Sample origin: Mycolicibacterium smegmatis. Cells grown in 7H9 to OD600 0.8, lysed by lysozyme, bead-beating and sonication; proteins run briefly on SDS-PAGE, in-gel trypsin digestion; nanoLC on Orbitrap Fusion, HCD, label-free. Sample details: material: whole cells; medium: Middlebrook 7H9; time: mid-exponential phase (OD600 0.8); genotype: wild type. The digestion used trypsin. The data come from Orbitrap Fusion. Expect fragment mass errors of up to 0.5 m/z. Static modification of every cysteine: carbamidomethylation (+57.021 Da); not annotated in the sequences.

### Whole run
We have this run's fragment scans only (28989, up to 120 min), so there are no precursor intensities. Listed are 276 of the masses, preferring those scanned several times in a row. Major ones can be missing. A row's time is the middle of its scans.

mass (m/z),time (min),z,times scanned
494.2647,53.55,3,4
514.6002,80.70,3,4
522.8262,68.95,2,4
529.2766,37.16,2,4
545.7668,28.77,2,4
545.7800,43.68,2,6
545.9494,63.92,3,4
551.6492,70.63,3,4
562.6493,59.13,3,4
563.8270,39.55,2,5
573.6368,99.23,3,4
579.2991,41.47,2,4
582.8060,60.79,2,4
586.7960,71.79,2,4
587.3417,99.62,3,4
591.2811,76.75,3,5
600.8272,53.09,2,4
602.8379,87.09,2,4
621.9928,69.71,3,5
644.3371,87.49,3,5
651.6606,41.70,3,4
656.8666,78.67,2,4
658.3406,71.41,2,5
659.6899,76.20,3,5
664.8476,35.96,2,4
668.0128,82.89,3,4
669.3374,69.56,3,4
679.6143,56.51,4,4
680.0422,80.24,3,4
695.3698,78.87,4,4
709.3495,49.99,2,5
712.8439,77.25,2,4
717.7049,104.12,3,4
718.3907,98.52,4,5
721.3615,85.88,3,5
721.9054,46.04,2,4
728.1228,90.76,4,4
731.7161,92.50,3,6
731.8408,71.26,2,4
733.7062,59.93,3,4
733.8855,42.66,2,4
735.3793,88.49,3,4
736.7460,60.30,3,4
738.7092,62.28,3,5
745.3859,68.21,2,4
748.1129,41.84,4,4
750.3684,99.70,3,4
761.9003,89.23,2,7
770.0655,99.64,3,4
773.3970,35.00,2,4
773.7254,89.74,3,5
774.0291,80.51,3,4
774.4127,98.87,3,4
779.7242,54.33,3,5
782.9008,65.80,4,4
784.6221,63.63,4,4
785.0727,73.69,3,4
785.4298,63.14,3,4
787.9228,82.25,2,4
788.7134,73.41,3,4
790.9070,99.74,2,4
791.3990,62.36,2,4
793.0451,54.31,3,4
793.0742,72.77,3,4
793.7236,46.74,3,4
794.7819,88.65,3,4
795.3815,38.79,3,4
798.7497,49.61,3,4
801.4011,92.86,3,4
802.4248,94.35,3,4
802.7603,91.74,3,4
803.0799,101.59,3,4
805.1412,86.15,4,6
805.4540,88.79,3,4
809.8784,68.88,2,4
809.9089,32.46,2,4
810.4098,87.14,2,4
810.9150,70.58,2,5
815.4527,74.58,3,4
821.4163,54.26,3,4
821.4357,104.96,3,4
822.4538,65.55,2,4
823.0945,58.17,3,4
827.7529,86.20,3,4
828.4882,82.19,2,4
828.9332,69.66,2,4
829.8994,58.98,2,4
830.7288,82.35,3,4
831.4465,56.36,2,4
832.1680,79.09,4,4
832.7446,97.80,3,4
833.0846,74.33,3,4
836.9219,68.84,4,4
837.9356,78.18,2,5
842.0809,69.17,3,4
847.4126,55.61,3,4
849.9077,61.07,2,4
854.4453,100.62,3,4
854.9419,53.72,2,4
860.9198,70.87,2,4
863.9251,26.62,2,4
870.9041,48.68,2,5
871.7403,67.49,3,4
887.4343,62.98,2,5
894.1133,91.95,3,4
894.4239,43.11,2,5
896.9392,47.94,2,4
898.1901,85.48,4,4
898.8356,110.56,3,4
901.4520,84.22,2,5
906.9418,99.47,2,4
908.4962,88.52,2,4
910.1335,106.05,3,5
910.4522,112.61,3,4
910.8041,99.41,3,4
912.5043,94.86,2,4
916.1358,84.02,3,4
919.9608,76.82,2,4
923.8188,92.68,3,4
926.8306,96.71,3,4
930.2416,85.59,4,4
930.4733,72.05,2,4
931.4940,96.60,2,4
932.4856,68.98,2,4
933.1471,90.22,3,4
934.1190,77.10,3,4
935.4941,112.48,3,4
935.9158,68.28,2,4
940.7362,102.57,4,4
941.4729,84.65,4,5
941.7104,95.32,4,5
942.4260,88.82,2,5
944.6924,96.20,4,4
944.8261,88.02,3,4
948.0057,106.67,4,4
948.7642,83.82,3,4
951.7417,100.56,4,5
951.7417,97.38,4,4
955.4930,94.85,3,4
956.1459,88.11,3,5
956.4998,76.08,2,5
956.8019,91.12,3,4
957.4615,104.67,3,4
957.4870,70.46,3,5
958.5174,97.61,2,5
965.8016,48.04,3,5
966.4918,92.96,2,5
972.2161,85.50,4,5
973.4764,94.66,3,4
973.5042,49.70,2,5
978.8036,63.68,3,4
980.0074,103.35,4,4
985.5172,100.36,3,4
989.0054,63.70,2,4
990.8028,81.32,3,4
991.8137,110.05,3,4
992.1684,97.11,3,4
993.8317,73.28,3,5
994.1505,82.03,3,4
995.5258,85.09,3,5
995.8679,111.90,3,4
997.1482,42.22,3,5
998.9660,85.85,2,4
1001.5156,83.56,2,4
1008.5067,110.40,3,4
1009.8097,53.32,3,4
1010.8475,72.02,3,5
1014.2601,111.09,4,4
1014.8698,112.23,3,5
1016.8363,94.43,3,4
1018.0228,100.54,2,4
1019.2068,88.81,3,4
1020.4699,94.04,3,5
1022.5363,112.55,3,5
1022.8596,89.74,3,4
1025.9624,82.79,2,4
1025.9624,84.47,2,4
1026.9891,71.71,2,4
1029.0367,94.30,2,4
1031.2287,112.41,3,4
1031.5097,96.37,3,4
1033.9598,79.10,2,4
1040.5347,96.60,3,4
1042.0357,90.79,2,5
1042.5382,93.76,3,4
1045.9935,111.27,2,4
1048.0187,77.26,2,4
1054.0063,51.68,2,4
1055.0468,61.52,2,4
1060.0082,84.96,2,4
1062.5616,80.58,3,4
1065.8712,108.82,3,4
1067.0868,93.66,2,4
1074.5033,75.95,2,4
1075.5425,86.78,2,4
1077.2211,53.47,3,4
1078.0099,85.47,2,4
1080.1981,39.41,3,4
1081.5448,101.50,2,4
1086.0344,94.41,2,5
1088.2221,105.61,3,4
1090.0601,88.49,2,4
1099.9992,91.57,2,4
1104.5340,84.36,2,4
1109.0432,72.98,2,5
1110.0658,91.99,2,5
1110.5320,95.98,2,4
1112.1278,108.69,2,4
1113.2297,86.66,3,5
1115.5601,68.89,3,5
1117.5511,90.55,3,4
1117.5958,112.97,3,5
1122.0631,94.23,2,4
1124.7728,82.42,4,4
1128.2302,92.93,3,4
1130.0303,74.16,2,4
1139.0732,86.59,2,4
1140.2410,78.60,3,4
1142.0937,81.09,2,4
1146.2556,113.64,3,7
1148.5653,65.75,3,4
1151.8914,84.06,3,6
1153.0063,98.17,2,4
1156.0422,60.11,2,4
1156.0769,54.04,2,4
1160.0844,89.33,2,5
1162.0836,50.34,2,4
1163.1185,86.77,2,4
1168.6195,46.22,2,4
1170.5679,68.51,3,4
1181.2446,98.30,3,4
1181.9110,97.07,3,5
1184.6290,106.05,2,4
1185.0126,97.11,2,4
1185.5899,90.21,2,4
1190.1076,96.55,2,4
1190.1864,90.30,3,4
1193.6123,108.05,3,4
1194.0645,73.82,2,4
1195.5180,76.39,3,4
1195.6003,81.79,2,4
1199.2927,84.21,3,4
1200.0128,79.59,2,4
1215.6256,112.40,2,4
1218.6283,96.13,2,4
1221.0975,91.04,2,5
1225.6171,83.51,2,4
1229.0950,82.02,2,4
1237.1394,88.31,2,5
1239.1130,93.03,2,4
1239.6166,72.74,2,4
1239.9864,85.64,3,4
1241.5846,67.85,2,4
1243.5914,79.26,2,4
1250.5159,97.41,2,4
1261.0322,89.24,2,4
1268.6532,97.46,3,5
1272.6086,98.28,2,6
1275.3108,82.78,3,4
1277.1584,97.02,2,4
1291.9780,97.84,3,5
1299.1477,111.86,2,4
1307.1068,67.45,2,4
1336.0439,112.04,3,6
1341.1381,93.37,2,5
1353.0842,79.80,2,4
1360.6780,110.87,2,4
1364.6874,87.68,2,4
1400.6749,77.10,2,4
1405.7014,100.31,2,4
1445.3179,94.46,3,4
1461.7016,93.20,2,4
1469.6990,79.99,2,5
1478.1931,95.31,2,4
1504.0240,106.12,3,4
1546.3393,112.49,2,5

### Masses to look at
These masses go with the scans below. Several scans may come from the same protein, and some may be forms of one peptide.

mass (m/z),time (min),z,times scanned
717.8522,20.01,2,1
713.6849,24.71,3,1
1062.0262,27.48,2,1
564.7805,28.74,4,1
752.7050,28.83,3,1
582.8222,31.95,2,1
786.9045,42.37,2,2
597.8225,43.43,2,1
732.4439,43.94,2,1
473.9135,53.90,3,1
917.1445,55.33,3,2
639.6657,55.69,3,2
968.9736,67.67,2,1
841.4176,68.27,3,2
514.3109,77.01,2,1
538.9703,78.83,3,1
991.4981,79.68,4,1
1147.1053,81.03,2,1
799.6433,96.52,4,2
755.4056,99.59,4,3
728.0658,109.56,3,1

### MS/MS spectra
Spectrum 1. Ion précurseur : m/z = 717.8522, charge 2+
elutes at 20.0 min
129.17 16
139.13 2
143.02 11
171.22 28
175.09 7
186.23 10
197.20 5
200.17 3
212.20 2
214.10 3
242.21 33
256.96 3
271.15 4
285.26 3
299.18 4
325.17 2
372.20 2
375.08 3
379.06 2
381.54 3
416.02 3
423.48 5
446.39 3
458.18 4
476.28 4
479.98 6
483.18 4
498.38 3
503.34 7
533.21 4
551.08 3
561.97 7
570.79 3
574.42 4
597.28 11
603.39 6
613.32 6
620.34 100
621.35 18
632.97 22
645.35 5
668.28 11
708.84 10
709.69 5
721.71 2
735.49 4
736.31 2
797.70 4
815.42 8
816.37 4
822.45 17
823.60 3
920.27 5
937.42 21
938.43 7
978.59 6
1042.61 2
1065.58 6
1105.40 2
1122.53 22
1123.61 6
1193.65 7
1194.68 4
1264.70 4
Proposed sequence: VAAAGKDSDPNYAR
Chance of being right: 99%
Close rivals: none in contention
Ion assignments: 175.09: y1, 620.34: y5, 735.49: y6, 822.45: y7, 937.42: y8, 1065.58: y9, 1122.53: y10, 561.97: y10^2+, 1193.65: y11, 597.28: y11^2+, 1264.70: y12, 632.97: y12^2+, 668.28: y13^2+, 171.22: b2, 242.21: b3, 498.38: b6, 613.32: b7, 815.42: b9, 603.39: y5-NH3, 1105.40: y10-NH3, 143.02: a2, 214.10: a3, 285.26: a4, 708.84: prec-H2O^2+, 621.35: y5 iso1, 736.31: y6 iso1, 816.37: b9 iso1, 823.60: y7 iso1, 938.43: y8 iso1, 1123.61: y10 iso1, 1194.68: y11 iso1

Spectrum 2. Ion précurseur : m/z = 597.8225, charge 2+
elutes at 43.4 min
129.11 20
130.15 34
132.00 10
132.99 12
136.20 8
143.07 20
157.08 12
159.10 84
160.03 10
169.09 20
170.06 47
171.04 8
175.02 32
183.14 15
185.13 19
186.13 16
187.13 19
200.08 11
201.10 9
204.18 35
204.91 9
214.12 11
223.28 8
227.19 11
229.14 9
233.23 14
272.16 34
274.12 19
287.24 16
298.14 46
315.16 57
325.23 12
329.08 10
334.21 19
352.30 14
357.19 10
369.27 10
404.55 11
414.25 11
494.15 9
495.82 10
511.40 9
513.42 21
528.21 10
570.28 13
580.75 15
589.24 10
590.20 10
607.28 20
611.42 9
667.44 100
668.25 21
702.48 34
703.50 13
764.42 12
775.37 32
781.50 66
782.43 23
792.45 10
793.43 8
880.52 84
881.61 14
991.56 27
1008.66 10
Proposed sequence: WQVNPGPVAAR
Chance of being right: 99%
Close rivals: none in contention
Ion assignments: 175.02: y1, 513.42: y5, 570.28: y6, 667.44: y7, 334.21: y7^2+, 781.50: y8, 880.52: y9, 1008.66: y10, 315.16: b2, 414.25: b3, 528.21: b4, 157.08: y1-H2O, 229.14: y2-NH3, 764.42: y8-NH3, 991.56: y10-NH3, 298.14: b2-NH3, 607.28: b5-H2O, 287.24: a2, 668.25: y7 iso1, 782.43: y8 iso1, 881.61: y9 iso1

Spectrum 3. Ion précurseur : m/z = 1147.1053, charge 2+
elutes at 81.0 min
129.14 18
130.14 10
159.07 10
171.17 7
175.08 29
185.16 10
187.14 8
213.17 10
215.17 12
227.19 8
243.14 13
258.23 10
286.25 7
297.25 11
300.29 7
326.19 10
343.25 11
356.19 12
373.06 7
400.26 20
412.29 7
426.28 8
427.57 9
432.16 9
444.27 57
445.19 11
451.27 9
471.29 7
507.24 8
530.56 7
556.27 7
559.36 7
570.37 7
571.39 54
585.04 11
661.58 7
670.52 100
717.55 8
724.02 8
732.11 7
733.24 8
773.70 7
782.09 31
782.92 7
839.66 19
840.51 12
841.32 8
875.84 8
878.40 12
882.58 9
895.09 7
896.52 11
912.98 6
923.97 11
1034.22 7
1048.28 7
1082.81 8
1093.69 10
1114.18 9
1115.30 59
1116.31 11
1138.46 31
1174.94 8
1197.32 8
Proposed sequence: ELLIAIGEDPEREGLVDTPAR
Chance of being right: 99%
Close rivals: none in contention
Ion assignments: 175.08: y1, 343.25: y3, 444.27: y4, 559.36: y5, 670.52: y12^2+, 912.98: y17^2+, 1082.81: y20^2+, 243.14: b2, 356.19: b3, 839.66: b8, 326.19: y3-NH3, 426.28: y4-H2O, 451.27: b4-H2O, 215.17: a2, 1138.46: prec-H2O^2+, 445.19: y4 iso1, 840.51: b8 iso1

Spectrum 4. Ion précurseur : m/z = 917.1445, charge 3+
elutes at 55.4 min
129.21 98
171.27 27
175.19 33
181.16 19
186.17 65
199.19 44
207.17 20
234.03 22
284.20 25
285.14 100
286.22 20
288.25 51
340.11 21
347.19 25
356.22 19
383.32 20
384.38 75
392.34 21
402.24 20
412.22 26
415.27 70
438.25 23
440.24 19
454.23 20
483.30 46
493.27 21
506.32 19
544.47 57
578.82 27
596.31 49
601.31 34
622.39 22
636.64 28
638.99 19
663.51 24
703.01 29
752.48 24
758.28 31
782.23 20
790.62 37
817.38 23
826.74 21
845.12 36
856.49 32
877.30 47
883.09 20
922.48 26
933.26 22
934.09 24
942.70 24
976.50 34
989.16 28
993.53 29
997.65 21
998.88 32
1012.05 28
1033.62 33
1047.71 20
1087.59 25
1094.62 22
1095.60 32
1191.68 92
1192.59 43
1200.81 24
Proposed sequence: TGKPGHVLPAEIAESAPTAGLMQTSSAK
Chance of being right: 90%
Close rivals: none in contention
Ion assignments: 392.34: y4, 493.27: y5, 752.48: y7, 922.48: y9, 993.53: y10, 1094.62: y11, 1191.68: y12, 384.38: b4, 790.62: b8, 1087.59: b11, 544.47: b11^2+, 1200.81: b12, 601.31: b12^2+, 636.64: b13^2+, 845.12: b26^3+, 129.21: y1-H2O, 934.09: b20-H2O^2+, 1192.59: y12 iso1

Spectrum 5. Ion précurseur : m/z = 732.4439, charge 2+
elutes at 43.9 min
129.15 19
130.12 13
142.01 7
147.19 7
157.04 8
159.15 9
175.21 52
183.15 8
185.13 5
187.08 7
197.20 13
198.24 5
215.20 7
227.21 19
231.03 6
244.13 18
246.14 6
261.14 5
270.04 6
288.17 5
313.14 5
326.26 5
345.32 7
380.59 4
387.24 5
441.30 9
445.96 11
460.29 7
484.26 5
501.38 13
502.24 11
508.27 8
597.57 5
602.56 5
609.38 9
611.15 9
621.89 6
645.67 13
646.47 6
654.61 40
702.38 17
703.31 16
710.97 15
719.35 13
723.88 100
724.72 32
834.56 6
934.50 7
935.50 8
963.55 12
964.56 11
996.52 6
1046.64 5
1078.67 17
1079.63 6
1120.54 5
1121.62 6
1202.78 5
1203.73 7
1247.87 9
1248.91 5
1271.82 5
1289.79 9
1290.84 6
Proposed sequence: SRPIAPLLDGLRR
Chance of being right: 90%
Close rivals: none in contention
Ion assignments: 175.21: y1, 501.38: y4, 611.15: y11^2+, 244.13: b2, 963.55: b9, 1289.79: b12, 645.67: b12^2+, 157.04: y1-H2O, 484.26: y4-NH3, 1202.78: y11-H2O, 1203.73: y11-NH3, 227.21: b2-NH3, 508.27: b5-NH3, 1271.82: b12-H2O, 723.88: prec-H2O^2+, 1290.84: b12 iso1

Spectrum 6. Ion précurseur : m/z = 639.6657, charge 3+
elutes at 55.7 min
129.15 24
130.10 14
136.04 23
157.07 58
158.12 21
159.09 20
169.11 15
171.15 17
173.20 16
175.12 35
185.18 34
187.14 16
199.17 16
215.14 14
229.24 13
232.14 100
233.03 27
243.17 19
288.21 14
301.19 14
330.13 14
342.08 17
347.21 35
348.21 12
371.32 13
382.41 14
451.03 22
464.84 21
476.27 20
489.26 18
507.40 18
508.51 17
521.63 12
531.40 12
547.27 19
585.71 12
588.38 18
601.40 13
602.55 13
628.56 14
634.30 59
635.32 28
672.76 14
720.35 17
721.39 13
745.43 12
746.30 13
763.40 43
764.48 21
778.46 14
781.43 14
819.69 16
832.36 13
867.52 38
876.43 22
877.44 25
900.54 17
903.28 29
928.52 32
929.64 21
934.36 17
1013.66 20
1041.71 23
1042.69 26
Proposed sequence: unidentified

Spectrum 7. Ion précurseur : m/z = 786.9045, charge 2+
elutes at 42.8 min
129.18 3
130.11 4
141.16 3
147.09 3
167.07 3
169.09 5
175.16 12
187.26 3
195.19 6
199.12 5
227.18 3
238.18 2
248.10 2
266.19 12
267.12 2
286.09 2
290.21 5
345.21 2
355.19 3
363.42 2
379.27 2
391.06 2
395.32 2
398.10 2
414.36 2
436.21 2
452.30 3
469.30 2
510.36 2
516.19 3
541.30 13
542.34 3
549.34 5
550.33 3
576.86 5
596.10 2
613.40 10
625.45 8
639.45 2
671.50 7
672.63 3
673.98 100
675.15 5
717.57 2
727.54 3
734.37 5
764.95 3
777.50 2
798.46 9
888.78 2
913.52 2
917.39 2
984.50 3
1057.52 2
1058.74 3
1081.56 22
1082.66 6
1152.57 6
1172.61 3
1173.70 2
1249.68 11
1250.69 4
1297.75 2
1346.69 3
Proposed sequence: ILPPAPADANPPEDR
Chance of being right: 99%
Close rivals: none in contention
Ion assignments: 175.16: y1, 290.21: y2, 516.19: y4, 613.40: y5, 727.54: y6, 798.46: y7, 913.52: y8, 984.50: y9, 1081.56: y10, 541.30: y10^2+, 1152.57: y11, 576.86: y11^2+, 1249.68: y12, 625.45: y12^2+, 1346.69: y13, 673.98: y13^2+, 227.18: b2, 1082.66: y10 iso1, 1250.69: y12 iso1

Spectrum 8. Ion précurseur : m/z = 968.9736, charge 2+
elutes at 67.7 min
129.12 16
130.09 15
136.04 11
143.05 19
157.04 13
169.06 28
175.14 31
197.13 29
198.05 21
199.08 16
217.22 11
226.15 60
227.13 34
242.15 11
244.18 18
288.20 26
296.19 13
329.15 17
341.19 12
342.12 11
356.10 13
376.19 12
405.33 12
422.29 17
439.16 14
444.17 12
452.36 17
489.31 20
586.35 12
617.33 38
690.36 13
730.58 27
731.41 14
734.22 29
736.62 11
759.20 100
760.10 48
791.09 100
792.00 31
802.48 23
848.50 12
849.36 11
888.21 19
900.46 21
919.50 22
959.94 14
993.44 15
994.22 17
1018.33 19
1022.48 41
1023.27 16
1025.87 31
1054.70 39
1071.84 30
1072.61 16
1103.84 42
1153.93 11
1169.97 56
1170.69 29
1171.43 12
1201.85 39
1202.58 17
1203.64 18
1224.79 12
Proposed sequence: AAVDFALERDDYGPELR
Chance of being right: 90%
Close rivals: none in contention
Ion assignments: 175.14: y1, 288.20: y2, 734.22: y6, 791.09: y13^2+, 848.50: y14^2+, 143.05: b2, 242.15: b3, 1203.64: b11, 157.04: y1-H2O, 329.15: a4, 959.94: prec-H2O^2+, 136.04: Imm-Y

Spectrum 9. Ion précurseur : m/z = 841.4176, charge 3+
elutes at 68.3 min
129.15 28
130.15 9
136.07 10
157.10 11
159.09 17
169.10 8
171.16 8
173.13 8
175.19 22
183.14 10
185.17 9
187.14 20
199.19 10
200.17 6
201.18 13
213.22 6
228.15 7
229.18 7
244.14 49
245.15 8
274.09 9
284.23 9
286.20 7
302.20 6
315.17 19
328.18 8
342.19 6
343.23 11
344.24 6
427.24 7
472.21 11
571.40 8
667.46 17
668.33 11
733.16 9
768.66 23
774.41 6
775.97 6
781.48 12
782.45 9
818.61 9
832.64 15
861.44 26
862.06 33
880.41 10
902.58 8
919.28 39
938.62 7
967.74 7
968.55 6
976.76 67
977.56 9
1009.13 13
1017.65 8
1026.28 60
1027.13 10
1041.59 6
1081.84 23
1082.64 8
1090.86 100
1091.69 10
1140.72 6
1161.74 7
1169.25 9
Compared with scan 2, the neutral mass is about 1327.60 Da heavier. The peaks in common include scan 2's y1, y7, y8 and y9.
Proposed sequence: DAGVEVDDSVANRWQVNPGPVAAR
Chance of being right: 99%
Close rivals: none in contention
Ion assignments: 175.19: y1, 667.46: y7, 781.48: y8, 880.41: y9, 733.16: y13^2+, 768.66: y14^2+, 861.44: y16^2+, 919.28: y17^2+, 976.76: y18^2+, 1026.28: y19^2+, 1090.86: y20^2+, 187.14: b2, 244.14: b3, 343.23: b4, 472.21: b5, 571.40: b6, 157.10: y1-H2O, 228.15: y2-H2O, 967.74: y18-H2O^2+, 1081.84: y20-H2O^2+, 169.10: b2-H2O, 315.17: a4

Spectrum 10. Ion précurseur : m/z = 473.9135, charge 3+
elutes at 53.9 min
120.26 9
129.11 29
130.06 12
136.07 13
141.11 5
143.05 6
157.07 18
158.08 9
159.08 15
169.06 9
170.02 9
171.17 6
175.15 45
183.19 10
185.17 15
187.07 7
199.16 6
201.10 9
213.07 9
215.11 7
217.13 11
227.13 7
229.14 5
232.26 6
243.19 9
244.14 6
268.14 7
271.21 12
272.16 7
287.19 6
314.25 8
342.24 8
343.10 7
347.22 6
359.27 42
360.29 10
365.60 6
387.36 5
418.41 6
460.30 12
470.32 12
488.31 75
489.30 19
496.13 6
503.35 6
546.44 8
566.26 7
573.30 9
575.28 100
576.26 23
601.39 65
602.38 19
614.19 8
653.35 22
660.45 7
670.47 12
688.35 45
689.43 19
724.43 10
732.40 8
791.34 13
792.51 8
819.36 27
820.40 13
Proposed sequence: SRDTDLMIEAIR
Chance of being right: 99%
Close rivals: none in contention
Ion assignments: 175.15: y1, 359.27: y3, 488.31: y4, 601.39: y5, 732.40: y6, 460.30: b4, 575.28: b5, 688.35: b6, 819.36: b7, 271.21: y2-NH3, 470.32: y4-H2O, 227.13: b2-NH3, 342.24: y3-NH3 or b3-NH3, 360.29: y3 iso1, 489.30: y4 iso1, 576.26: b5 iso1, 602.38: y5 iso1, 689.43: b6 iso1, 820.40: b7 iso1

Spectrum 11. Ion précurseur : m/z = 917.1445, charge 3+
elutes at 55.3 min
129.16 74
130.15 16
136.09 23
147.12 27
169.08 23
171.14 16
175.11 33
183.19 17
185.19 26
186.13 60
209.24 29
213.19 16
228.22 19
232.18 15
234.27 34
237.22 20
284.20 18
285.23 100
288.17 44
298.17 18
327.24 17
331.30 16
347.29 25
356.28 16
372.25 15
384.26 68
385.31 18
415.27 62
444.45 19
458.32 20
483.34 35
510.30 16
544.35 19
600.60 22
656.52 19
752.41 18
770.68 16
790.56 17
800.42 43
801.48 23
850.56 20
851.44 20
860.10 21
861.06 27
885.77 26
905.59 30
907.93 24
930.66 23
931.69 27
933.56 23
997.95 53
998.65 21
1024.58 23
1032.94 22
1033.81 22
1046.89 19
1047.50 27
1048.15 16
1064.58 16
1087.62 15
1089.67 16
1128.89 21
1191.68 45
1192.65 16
Same precursor as scan 4 and at about the same time. The peaks in common include that scan's b4, b8, b11, b11^2+, y7 and y12.
Proposed sequence: TGKPGHVLPAEIAESAPTAGLMQTSSAK
Chance of being right: 90%
Close rivals: none in contention
Ion assignments: 147.12: y1, 752.41: y7, 1191.68: y12, 384.26: b4, 790.56: b8, 444.45: b9^2+, 1087.62: b11, 544.35: b11^2+, 129.16: y1-H2O, 288.17: y3-NH3, 356.28: a4, 905.59: b19-H2O^2+ or y9-NH3, 385.31: b4 iso1, 1192.65: y12 iso1

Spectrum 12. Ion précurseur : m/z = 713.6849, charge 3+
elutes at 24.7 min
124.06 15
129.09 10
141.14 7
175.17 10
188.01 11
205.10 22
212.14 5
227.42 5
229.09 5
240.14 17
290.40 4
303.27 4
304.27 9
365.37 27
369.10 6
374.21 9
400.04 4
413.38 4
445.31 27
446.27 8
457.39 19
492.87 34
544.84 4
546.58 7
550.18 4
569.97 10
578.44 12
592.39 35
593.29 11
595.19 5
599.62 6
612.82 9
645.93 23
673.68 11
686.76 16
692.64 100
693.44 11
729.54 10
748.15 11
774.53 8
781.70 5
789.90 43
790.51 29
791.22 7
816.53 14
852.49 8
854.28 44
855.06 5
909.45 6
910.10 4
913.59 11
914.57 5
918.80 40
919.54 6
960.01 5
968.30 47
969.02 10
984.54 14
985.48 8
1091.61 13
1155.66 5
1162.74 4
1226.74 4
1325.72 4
Proposed sequence: GM(ox)VEKPRPEDAPSHFAAAGR
Chance of being right: 99%
Close rivals: none in contention
Ion assignments: 175.17: y1, 303.27: y3, 374.21: y4, 445.31: y5, 592.39: y6, 729.54: y7, 365.37: y7^2+, 816.53: y8, 913.59: y9, 457.39: y9^2+, 984.54: y10, 492.87: y10^2+, 550.18: y11^2+, 1325.72: y13, 789.90: y15^2+, 854.28: y16^2+, 612.82: y17^3+, 968.30: y18^2+, 645.93: y18^3+, 205.10: b2, 304.27: b3, 1155.66: b10, 578.44: b10^2+, 1226.74: b11, 774.53: b14^2+, 918.80: y17^2+ or b17^2+, 446.27: y5 iso1, 593.29: y6 iso1, 914.57: y9 iso1, 985.48: y10 iso1

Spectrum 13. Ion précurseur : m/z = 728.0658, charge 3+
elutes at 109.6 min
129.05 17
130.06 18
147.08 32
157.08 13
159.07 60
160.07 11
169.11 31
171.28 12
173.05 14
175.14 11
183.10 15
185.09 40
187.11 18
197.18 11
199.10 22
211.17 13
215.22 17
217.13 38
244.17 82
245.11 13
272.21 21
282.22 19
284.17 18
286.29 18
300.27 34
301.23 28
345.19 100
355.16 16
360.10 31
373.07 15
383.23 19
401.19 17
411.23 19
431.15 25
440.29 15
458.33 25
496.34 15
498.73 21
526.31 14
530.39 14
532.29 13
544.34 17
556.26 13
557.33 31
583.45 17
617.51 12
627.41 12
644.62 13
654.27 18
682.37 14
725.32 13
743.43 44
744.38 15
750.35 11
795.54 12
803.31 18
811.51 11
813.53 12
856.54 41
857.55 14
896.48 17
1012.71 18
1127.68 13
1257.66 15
Proposed sequence: LMDAITPLAEDGVIWVLTPK
Chance of being right: 99%
Close rivals: none in contention
Ion assignments: 147.08: y1, 244.17: y2, 345.19: y3, 173.05: y3^2+, 458.33: y4, 557.33: y5, 743.43: y6, 856.54: y7, 1012.71: y9, 1127.68: y10, 360.10: b3, 431.15: b4, 544.34: b5, 813.53: b15^2+, 129.05: y1-H2O, 130.06: y1-NH3, 440.29: y4-H2O, 526.31: b5-H2O, 217.13: a2, 725.32: y6-H2O or b7-NH3, 159.07: Imm-W, 744.38: y6 iso1, 857.55: y7 iso1

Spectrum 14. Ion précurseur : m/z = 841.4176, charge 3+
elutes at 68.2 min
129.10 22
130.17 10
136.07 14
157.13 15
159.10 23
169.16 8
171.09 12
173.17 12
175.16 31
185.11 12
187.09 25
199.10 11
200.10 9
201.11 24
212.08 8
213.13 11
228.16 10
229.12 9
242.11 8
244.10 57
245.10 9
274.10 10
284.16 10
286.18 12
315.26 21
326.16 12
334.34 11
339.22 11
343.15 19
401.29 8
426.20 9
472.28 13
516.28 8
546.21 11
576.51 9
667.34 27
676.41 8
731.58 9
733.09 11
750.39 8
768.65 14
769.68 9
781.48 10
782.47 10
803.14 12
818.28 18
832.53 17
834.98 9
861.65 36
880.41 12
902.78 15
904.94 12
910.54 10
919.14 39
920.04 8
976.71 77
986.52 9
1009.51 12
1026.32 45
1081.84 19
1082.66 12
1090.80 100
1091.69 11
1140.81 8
Same precursor as scan 9 and at about the same time. Shared peaks include scan 9's y9, y13^2+, y14^2+, y16^2+, y17^2+, y18^2+, y19^2+ and y20^2+.
Proposed sequence: DAGVEVDDSVANRWQVNPGPVAAR
Chance of being right: 99%
Close rivals: none in contention
Ion assignments: 175.16: y1, 667.34: y7, 334.34: y7^2+, 781.48: y8, 880.41: y9, 733.09: y13^2+, 768.65: y14^2+, 818.28: y15^2+, 861.65: y16^2+, 919.14: y17^2+, 976.71: y18^2+, 1026.32: y19^2+, 1090.80: y20^2+, 187.09: b2, 244.10: b3, 343.15: b4, 472.28: b5, 401.29: b8^2+, 157.13: y1-H2O, 228.16: y2-H2O, 169.16: b2-H2O

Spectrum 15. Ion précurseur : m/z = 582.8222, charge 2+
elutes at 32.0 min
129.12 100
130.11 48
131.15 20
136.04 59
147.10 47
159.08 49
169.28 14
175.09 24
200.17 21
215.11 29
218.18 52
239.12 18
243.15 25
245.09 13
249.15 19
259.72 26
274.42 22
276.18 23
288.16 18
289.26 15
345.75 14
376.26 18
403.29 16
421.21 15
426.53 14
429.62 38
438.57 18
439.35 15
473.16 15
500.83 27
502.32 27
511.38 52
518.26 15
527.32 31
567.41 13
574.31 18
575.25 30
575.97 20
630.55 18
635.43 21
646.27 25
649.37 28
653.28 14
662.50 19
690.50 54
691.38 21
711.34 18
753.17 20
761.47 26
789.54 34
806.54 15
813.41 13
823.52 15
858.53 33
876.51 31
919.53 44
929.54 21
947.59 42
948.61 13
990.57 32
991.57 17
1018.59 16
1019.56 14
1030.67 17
Proposed sequence: RGLEAYVSAAK
Chance of being right: 99%
Close rivals: none in contention
Ion assignments: 147.10: y1, 218.18: y2, 289.26: y3, 376.26: y4, 527.32: b5, 690.50: b6, 789.54: b7, 876.51: b8, 947.59: b9, 1018.59: b10, 200.17: y2-H2O, 858.53: b8-H2O, 929.54: b9-H2O, 129.12: a1, 761.47: a7, 136.04: Imm-Y, 948.61: b9 iso1

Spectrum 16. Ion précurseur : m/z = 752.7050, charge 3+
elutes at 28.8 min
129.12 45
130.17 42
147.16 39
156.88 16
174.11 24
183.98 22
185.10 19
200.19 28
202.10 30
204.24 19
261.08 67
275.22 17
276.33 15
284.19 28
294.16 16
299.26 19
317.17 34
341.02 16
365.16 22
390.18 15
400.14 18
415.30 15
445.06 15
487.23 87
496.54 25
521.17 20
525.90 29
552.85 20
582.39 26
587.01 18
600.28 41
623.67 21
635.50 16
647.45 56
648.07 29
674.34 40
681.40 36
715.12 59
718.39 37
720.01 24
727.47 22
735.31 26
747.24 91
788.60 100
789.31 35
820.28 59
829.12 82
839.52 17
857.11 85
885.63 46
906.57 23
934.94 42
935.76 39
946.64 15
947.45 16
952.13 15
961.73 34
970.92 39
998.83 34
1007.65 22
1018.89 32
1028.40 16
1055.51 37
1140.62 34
Proposed sequence: NSDAGVHHEVLRPEDIPEGGK
Chance of being right: 99%
Close rivals: none in contention
Ion assignments: 147.16: y1, 204.24: y2, 261.08: y3, 390.18: y4, 487.23: y5, 600.28: y6, 720.01: y13^2+, 788.60: y14^2+, 857.11: y15^2+, 906.57: y16^2+, 934.94: y17^2+, 970.92: y18^2+, 647.45: y18^3+, 202.10: b2, 317.17: b3, 445.06: b5, 681.40: b7, 947.45: b9, 829.12: b15^2+, 885.63: b16^2+, 998.83: b18^2+, 1055.51: b20^2+, 129.12: y1-H2O, 582.39: y6-H2O, 183.98: b2-H2O, 174.11: a2, 715.12: y7 or y20^3+, 1028.40: y19^2+ or b10-H2O

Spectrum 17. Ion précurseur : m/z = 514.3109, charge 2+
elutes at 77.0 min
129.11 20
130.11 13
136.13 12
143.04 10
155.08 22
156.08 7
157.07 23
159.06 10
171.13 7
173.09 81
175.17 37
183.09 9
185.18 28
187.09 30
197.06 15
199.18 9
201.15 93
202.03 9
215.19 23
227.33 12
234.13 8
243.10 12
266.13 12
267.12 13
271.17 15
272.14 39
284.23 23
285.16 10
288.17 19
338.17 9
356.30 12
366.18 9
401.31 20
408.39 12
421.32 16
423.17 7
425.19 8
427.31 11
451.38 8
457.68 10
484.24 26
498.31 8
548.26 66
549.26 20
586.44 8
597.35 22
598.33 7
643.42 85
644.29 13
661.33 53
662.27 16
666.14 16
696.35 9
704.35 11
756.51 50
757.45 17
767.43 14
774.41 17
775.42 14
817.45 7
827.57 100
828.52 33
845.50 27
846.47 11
Proposed sequence: AEALELILR
Chance of being right: 99%
Close rivals: none in contention
Ion assignments: 175.17: y1, 288.17: y2, 401.31: y3, 643.42: y5, 756.51: y6, 827.57: y7, 201.15: b2, 272.14: b3, 271.17: y2-NH3, 183.09: b2-H2O, 173.09: a2, 644.29: y5 iso1, 757.45: y6 iso1, 828.52: y7 iso1

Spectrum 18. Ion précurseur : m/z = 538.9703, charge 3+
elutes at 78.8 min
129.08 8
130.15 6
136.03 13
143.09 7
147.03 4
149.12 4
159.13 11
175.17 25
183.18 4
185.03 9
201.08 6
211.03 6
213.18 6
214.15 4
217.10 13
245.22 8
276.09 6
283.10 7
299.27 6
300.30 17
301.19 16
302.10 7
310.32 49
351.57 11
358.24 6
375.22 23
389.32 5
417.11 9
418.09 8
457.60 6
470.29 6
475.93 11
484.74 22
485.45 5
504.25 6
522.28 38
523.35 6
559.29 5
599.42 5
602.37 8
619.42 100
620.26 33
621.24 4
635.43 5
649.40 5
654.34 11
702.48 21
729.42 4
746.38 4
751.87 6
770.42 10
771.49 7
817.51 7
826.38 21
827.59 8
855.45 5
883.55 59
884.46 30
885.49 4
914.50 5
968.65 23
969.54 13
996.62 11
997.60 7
Proposed sequence: LGVRLDGDGLPFTVR
Chance of being right: 99%
Close rivals: none in contention
Ion assignments: 175.17: y1, 375.22: y3, 522.28: y4, 619.42: y5, 310.32: y5^2+, 654.34: b6, 826.38: b8, 883.55: b9, 996.62: b10, 358.24: y3-NH3, 504.25: y4-H2O, 602.37: y5-NH3, 143.09: a2, 523.35: y4 iso1, 620.26: y5 iso1, 884.46: b9 iso1, 997.60: b10 iso1

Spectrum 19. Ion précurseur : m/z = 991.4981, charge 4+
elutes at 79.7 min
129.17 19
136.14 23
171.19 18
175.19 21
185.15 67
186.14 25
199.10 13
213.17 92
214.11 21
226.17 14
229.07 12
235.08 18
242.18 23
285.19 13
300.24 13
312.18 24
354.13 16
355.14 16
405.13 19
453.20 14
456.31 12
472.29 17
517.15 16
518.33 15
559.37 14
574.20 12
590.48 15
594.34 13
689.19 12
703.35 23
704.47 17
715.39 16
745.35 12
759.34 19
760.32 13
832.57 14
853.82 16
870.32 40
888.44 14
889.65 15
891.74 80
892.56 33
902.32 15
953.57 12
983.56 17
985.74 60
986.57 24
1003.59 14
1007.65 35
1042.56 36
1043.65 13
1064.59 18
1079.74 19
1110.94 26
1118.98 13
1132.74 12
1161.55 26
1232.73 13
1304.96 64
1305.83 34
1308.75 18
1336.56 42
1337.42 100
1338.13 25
Proposed sequence: IVVANNYGIAYIPQQVHLPEQVHM(ox)ASADESISPAER
Chance of being right: 90%
Close rivals: none in contention
Ion assignments: 175.19: y1, 472.29: y4, 559.37: y5, 759.34: y7, 888.44: y8, 1003.59: y9, 1161.55: y11, 1232.73: y12, 985.74: y18^2+, 1336.56: y24^2+, 891.74: y24^3+, 1007.65: y27^3+, 213.17: b2, 312.18: b3, 594.34: b6-NH3, 185.15: a2, 1110.94: b20^2+ or y20^2+, 136.14: Imm-Y

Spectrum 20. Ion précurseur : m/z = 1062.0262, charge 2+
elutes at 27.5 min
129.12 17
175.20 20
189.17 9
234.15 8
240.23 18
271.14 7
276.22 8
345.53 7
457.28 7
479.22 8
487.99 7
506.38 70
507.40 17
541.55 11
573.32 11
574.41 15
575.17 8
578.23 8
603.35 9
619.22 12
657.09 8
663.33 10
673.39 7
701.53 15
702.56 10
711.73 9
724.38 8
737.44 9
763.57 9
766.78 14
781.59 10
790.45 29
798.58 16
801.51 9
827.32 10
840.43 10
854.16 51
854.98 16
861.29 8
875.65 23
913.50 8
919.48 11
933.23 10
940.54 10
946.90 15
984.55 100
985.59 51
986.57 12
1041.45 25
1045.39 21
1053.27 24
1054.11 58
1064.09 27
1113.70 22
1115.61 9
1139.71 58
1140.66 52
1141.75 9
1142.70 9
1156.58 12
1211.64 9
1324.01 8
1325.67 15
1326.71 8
Against scan 12, the neutral mass is about 16.00 Da lighter. Shared peaks include scan 12's y1, y9, y10, y13 and y16^2+. Moved by the same mass: scan 12's b2 to 189.17, b10 to 1139.71.
Proposed sequence: GMVEKPRPEDAPSHFAAAGR
Chance of being right: 90%
Close rivals: none in contention
Ion assignments: 175.20: y1, 913.50: y9, 984.55: y10, 1325.67: y13, 663.33: y13^2+, 854.16: y16^2+, 189.17: b2, 798.58: b7, 1139.71: b10, 875.65: b16^2+, 574.41: y6-H2O, 1211.64: y12-NH3, 271.14: b3-NH3, 1053.27: prec-H2O^2+, 985.59: y10 iso1, 1140.66: b10 iso1, 1326.71: y13 iso1

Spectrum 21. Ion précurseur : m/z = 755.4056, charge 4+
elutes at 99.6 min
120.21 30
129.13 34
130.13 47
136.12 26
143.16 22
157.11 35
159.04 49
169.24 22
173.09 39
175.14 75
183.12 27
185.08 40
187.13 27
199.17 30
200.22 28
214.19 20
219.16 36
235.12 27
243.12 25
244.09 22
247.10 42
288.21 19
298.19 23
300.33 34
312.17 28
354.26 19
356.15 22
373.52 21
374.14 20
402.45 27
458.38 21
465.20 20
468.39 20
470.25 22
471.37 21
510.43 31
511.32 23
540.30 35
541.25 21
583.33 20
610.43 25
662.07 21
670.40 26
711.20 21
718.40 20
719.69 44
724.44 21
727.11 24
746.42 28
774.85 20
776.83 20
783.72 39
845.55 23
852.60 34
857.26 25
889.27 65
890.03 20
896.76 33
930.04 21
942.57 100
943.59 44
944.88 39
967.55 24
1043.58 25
Proposed sequence: GTGGEIQLTDAIALLIEEDHPVHVVVHR
Chance of being right: 99%
Close rivals: none in contention
Ion assignments: 175.14: y1, 312.17: y2, 510.43: y4, 746.42: y6, 845.55: y7, 942.57: y8, 540.30: y9^2+, 896.76: y15^2+, 159.04: b2, 1043.58: b11, 157.11: y1-H2O, 783.72: b16^2+ or y13^2+, 943.59: y8 iso1

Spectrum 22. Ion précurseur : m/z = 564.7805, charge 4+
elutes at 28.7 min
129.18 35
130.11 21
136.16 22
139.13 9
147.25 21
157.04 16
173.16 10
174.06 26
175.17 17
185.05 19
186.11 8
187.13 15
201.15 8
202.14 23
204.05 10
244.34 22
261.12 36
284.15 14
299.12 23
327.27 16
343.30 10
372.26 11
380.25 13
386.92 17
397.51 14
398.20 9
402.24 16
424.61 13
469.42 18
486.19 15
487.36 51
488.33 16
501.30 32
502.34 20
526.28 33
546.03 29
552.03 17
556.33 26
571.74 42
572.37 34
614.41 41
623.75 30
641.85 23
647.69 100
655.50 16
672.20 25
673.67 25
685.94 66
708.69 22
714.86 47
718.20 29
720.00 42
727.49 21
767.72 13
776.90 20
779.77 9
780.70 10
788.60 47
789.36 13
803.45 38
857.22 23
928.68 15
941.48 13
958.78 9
The same neutral mass as scan 16, at another charge and at about the same time. The peaks in common include scan 16's y1, y2, y3, y5, y13^2+, y14^2+, y15^2+ and y18^3+.
Proposed sequence: NSDAGVHHEVLRPEDIPEGGK
Chance of being right: 99%
Close rivals: none in contention
Ion assignments: 147.25: y1, 204.05: y2, 261.12: y3, 487.36: y5, 941.48: y9, 655.50: y12^2+, 720.00: y13^2+, 788.60: y14^2+, 857.22: y15^2+, 647.69: y18^3+, 685.94: y19^3+, 714.86: y20^3+, 202.14: b2, 129.18: y1-H2O, 372.26: y4-H2O, 185.05: b2-NH3, 299.12: b3-H2O, 174.06: a2, 526.28: y14^3+ or b6-H2O, 488.33: y5 iso1

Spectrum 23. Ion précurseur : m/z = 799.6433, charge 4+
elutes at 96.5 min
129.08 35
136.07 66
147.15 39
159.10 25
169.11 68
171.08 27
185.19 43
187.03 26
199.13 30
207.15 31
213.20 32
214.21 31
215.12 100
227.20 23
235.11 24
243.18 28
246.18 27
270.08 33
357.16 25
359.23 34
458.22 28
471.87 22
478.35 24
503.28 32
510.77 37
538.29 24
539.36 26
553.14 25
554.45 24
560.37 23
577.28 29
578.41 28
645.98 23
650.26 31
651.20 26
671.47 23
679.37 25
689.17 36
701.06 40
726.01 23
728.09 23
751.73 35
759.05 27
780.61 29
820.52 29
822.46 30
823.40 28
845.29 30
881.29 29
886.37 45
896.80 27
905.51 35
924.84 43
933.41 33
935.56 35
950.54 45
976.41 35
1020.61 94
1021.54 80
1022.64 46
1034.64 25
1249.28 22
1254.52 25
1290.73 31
Proposed sequence: ELMAGLHTDPDSVLNTTFDEGHDELVLVK
Chance of being right: 90%
Close rivals: none in contention
Ion assignments: 147.15: y1, 246.18: y2, 359.23: y3, 458.22: y4, 701.06: y12^2+, 243.18: b2, 129.08: y1-H2O, 554.45: y5-NH3, 1020.61: b19-H2O^2+, 215.12: a2

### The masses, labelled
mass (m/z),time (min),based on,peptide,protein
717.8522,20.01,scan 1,VAAAGKDSDPNYAR,DUF3052 domain-containing protein (I7G4W9)
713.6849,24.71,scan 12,GM(ox)VEKPRPEDAPSHFAAAGR,galU
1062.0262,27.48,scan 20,GMVEKPRPEDAPSHFAAAGR,galU
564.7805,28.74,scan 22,NSDAGVHHEVLRPEDIPEGGK,ESX-1 secretion-associated protein EspK (A0QNK1)
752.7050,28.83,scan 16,NSDAGVHHEVLRPEDIPEGGK,ESX-1 secretion-associated protein EspK (A0QNK1)
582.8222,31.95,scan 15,RGLEAYVSAAK,Aldose 1-epimerase subfamily protein (A0QQD7)
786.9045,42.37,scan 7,ILPPAPADANPPEDR,ESX-1 secretion-associated protein EspK (A0QNK1)
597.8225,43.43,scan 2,WQVNPGPVAAR,aroA
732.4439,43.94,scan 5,SRPIAPLLDGLRR,aroA
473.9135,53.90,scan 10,SRDTDLMIEAIR,aroA
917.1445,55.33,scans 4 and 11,TGKPGHVLPAEIAESAPTAGLMQTSSAK,DUF3052 domain-containing protein (I7G4W9)
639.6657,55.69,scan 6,unlabelled,-
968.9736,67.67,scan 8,AAVDFALERDDYGPELR,galU
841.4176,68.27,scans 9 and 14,DAGVEVDDSVANRWQVNPGPVAAR,aroA
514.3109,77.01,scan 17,AEALELILR,folE
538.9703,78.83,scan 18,LGVRLDGDGLPFTVR,aroA
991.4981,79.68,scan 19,IVVANNYGIAYIPQQVHLPEQVHM(ox)ASADESISPAER,ESX-1 secretion-associated protein EspK (A0QNK1)
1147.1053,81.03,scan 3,ELLIAIGEDPEREGLVDTPAR,folE
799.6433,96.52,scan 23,ELMAGLHTDPDSVLNTTFDEGHDELVLVK,folE
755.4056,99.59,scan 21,GTGGEIQLTDAIALLIEEDHPVHVVVHR,galU
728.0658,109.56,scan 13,LMDAITPLAEDGVIWVLTPK,DUF3052 domain-containing protein (I7G4W9)

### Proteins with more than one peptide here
- Scans 1, 4, 11 and 13: 3 peptides of DUF3052 domain-containing protein (MSMEI_4221, I7G4W9). These scans cover residues 2-15 and 77-124 of its 145 residues.
- Scans 2, 5, 9, 10, 14 and 18: 5 peptides of 3-phosphoshikimate 1-carboxyvinyltransferase (aroA, I7FZ07). These scans cover residues 65-76, 139-166 and 225-248 of its 449 residues.
- Scans 3, 17 and 23: 3 peptides of GTP cyclohydrolase 1 (folE, I7FU46). These scans cover residues 28-48, 55-83 and 194-202 of its 203 residues.
- Scans 7, 16, 19 and 22: 3 peptides of ESX-1 secretion-associated protein EspK (MSMEG_0071, A0QNK1). These scans cover residues 548-583, 617-637 and 666-680 of its 755 residues.
- Scans 8, 12, 20 and 21: 3 peptides of UTP--glucose-1-phosphate uridylyltransferase (galU, I7G7R7). These scans cover residues 201-220, 237-264 and 279-295 of its 307 residues.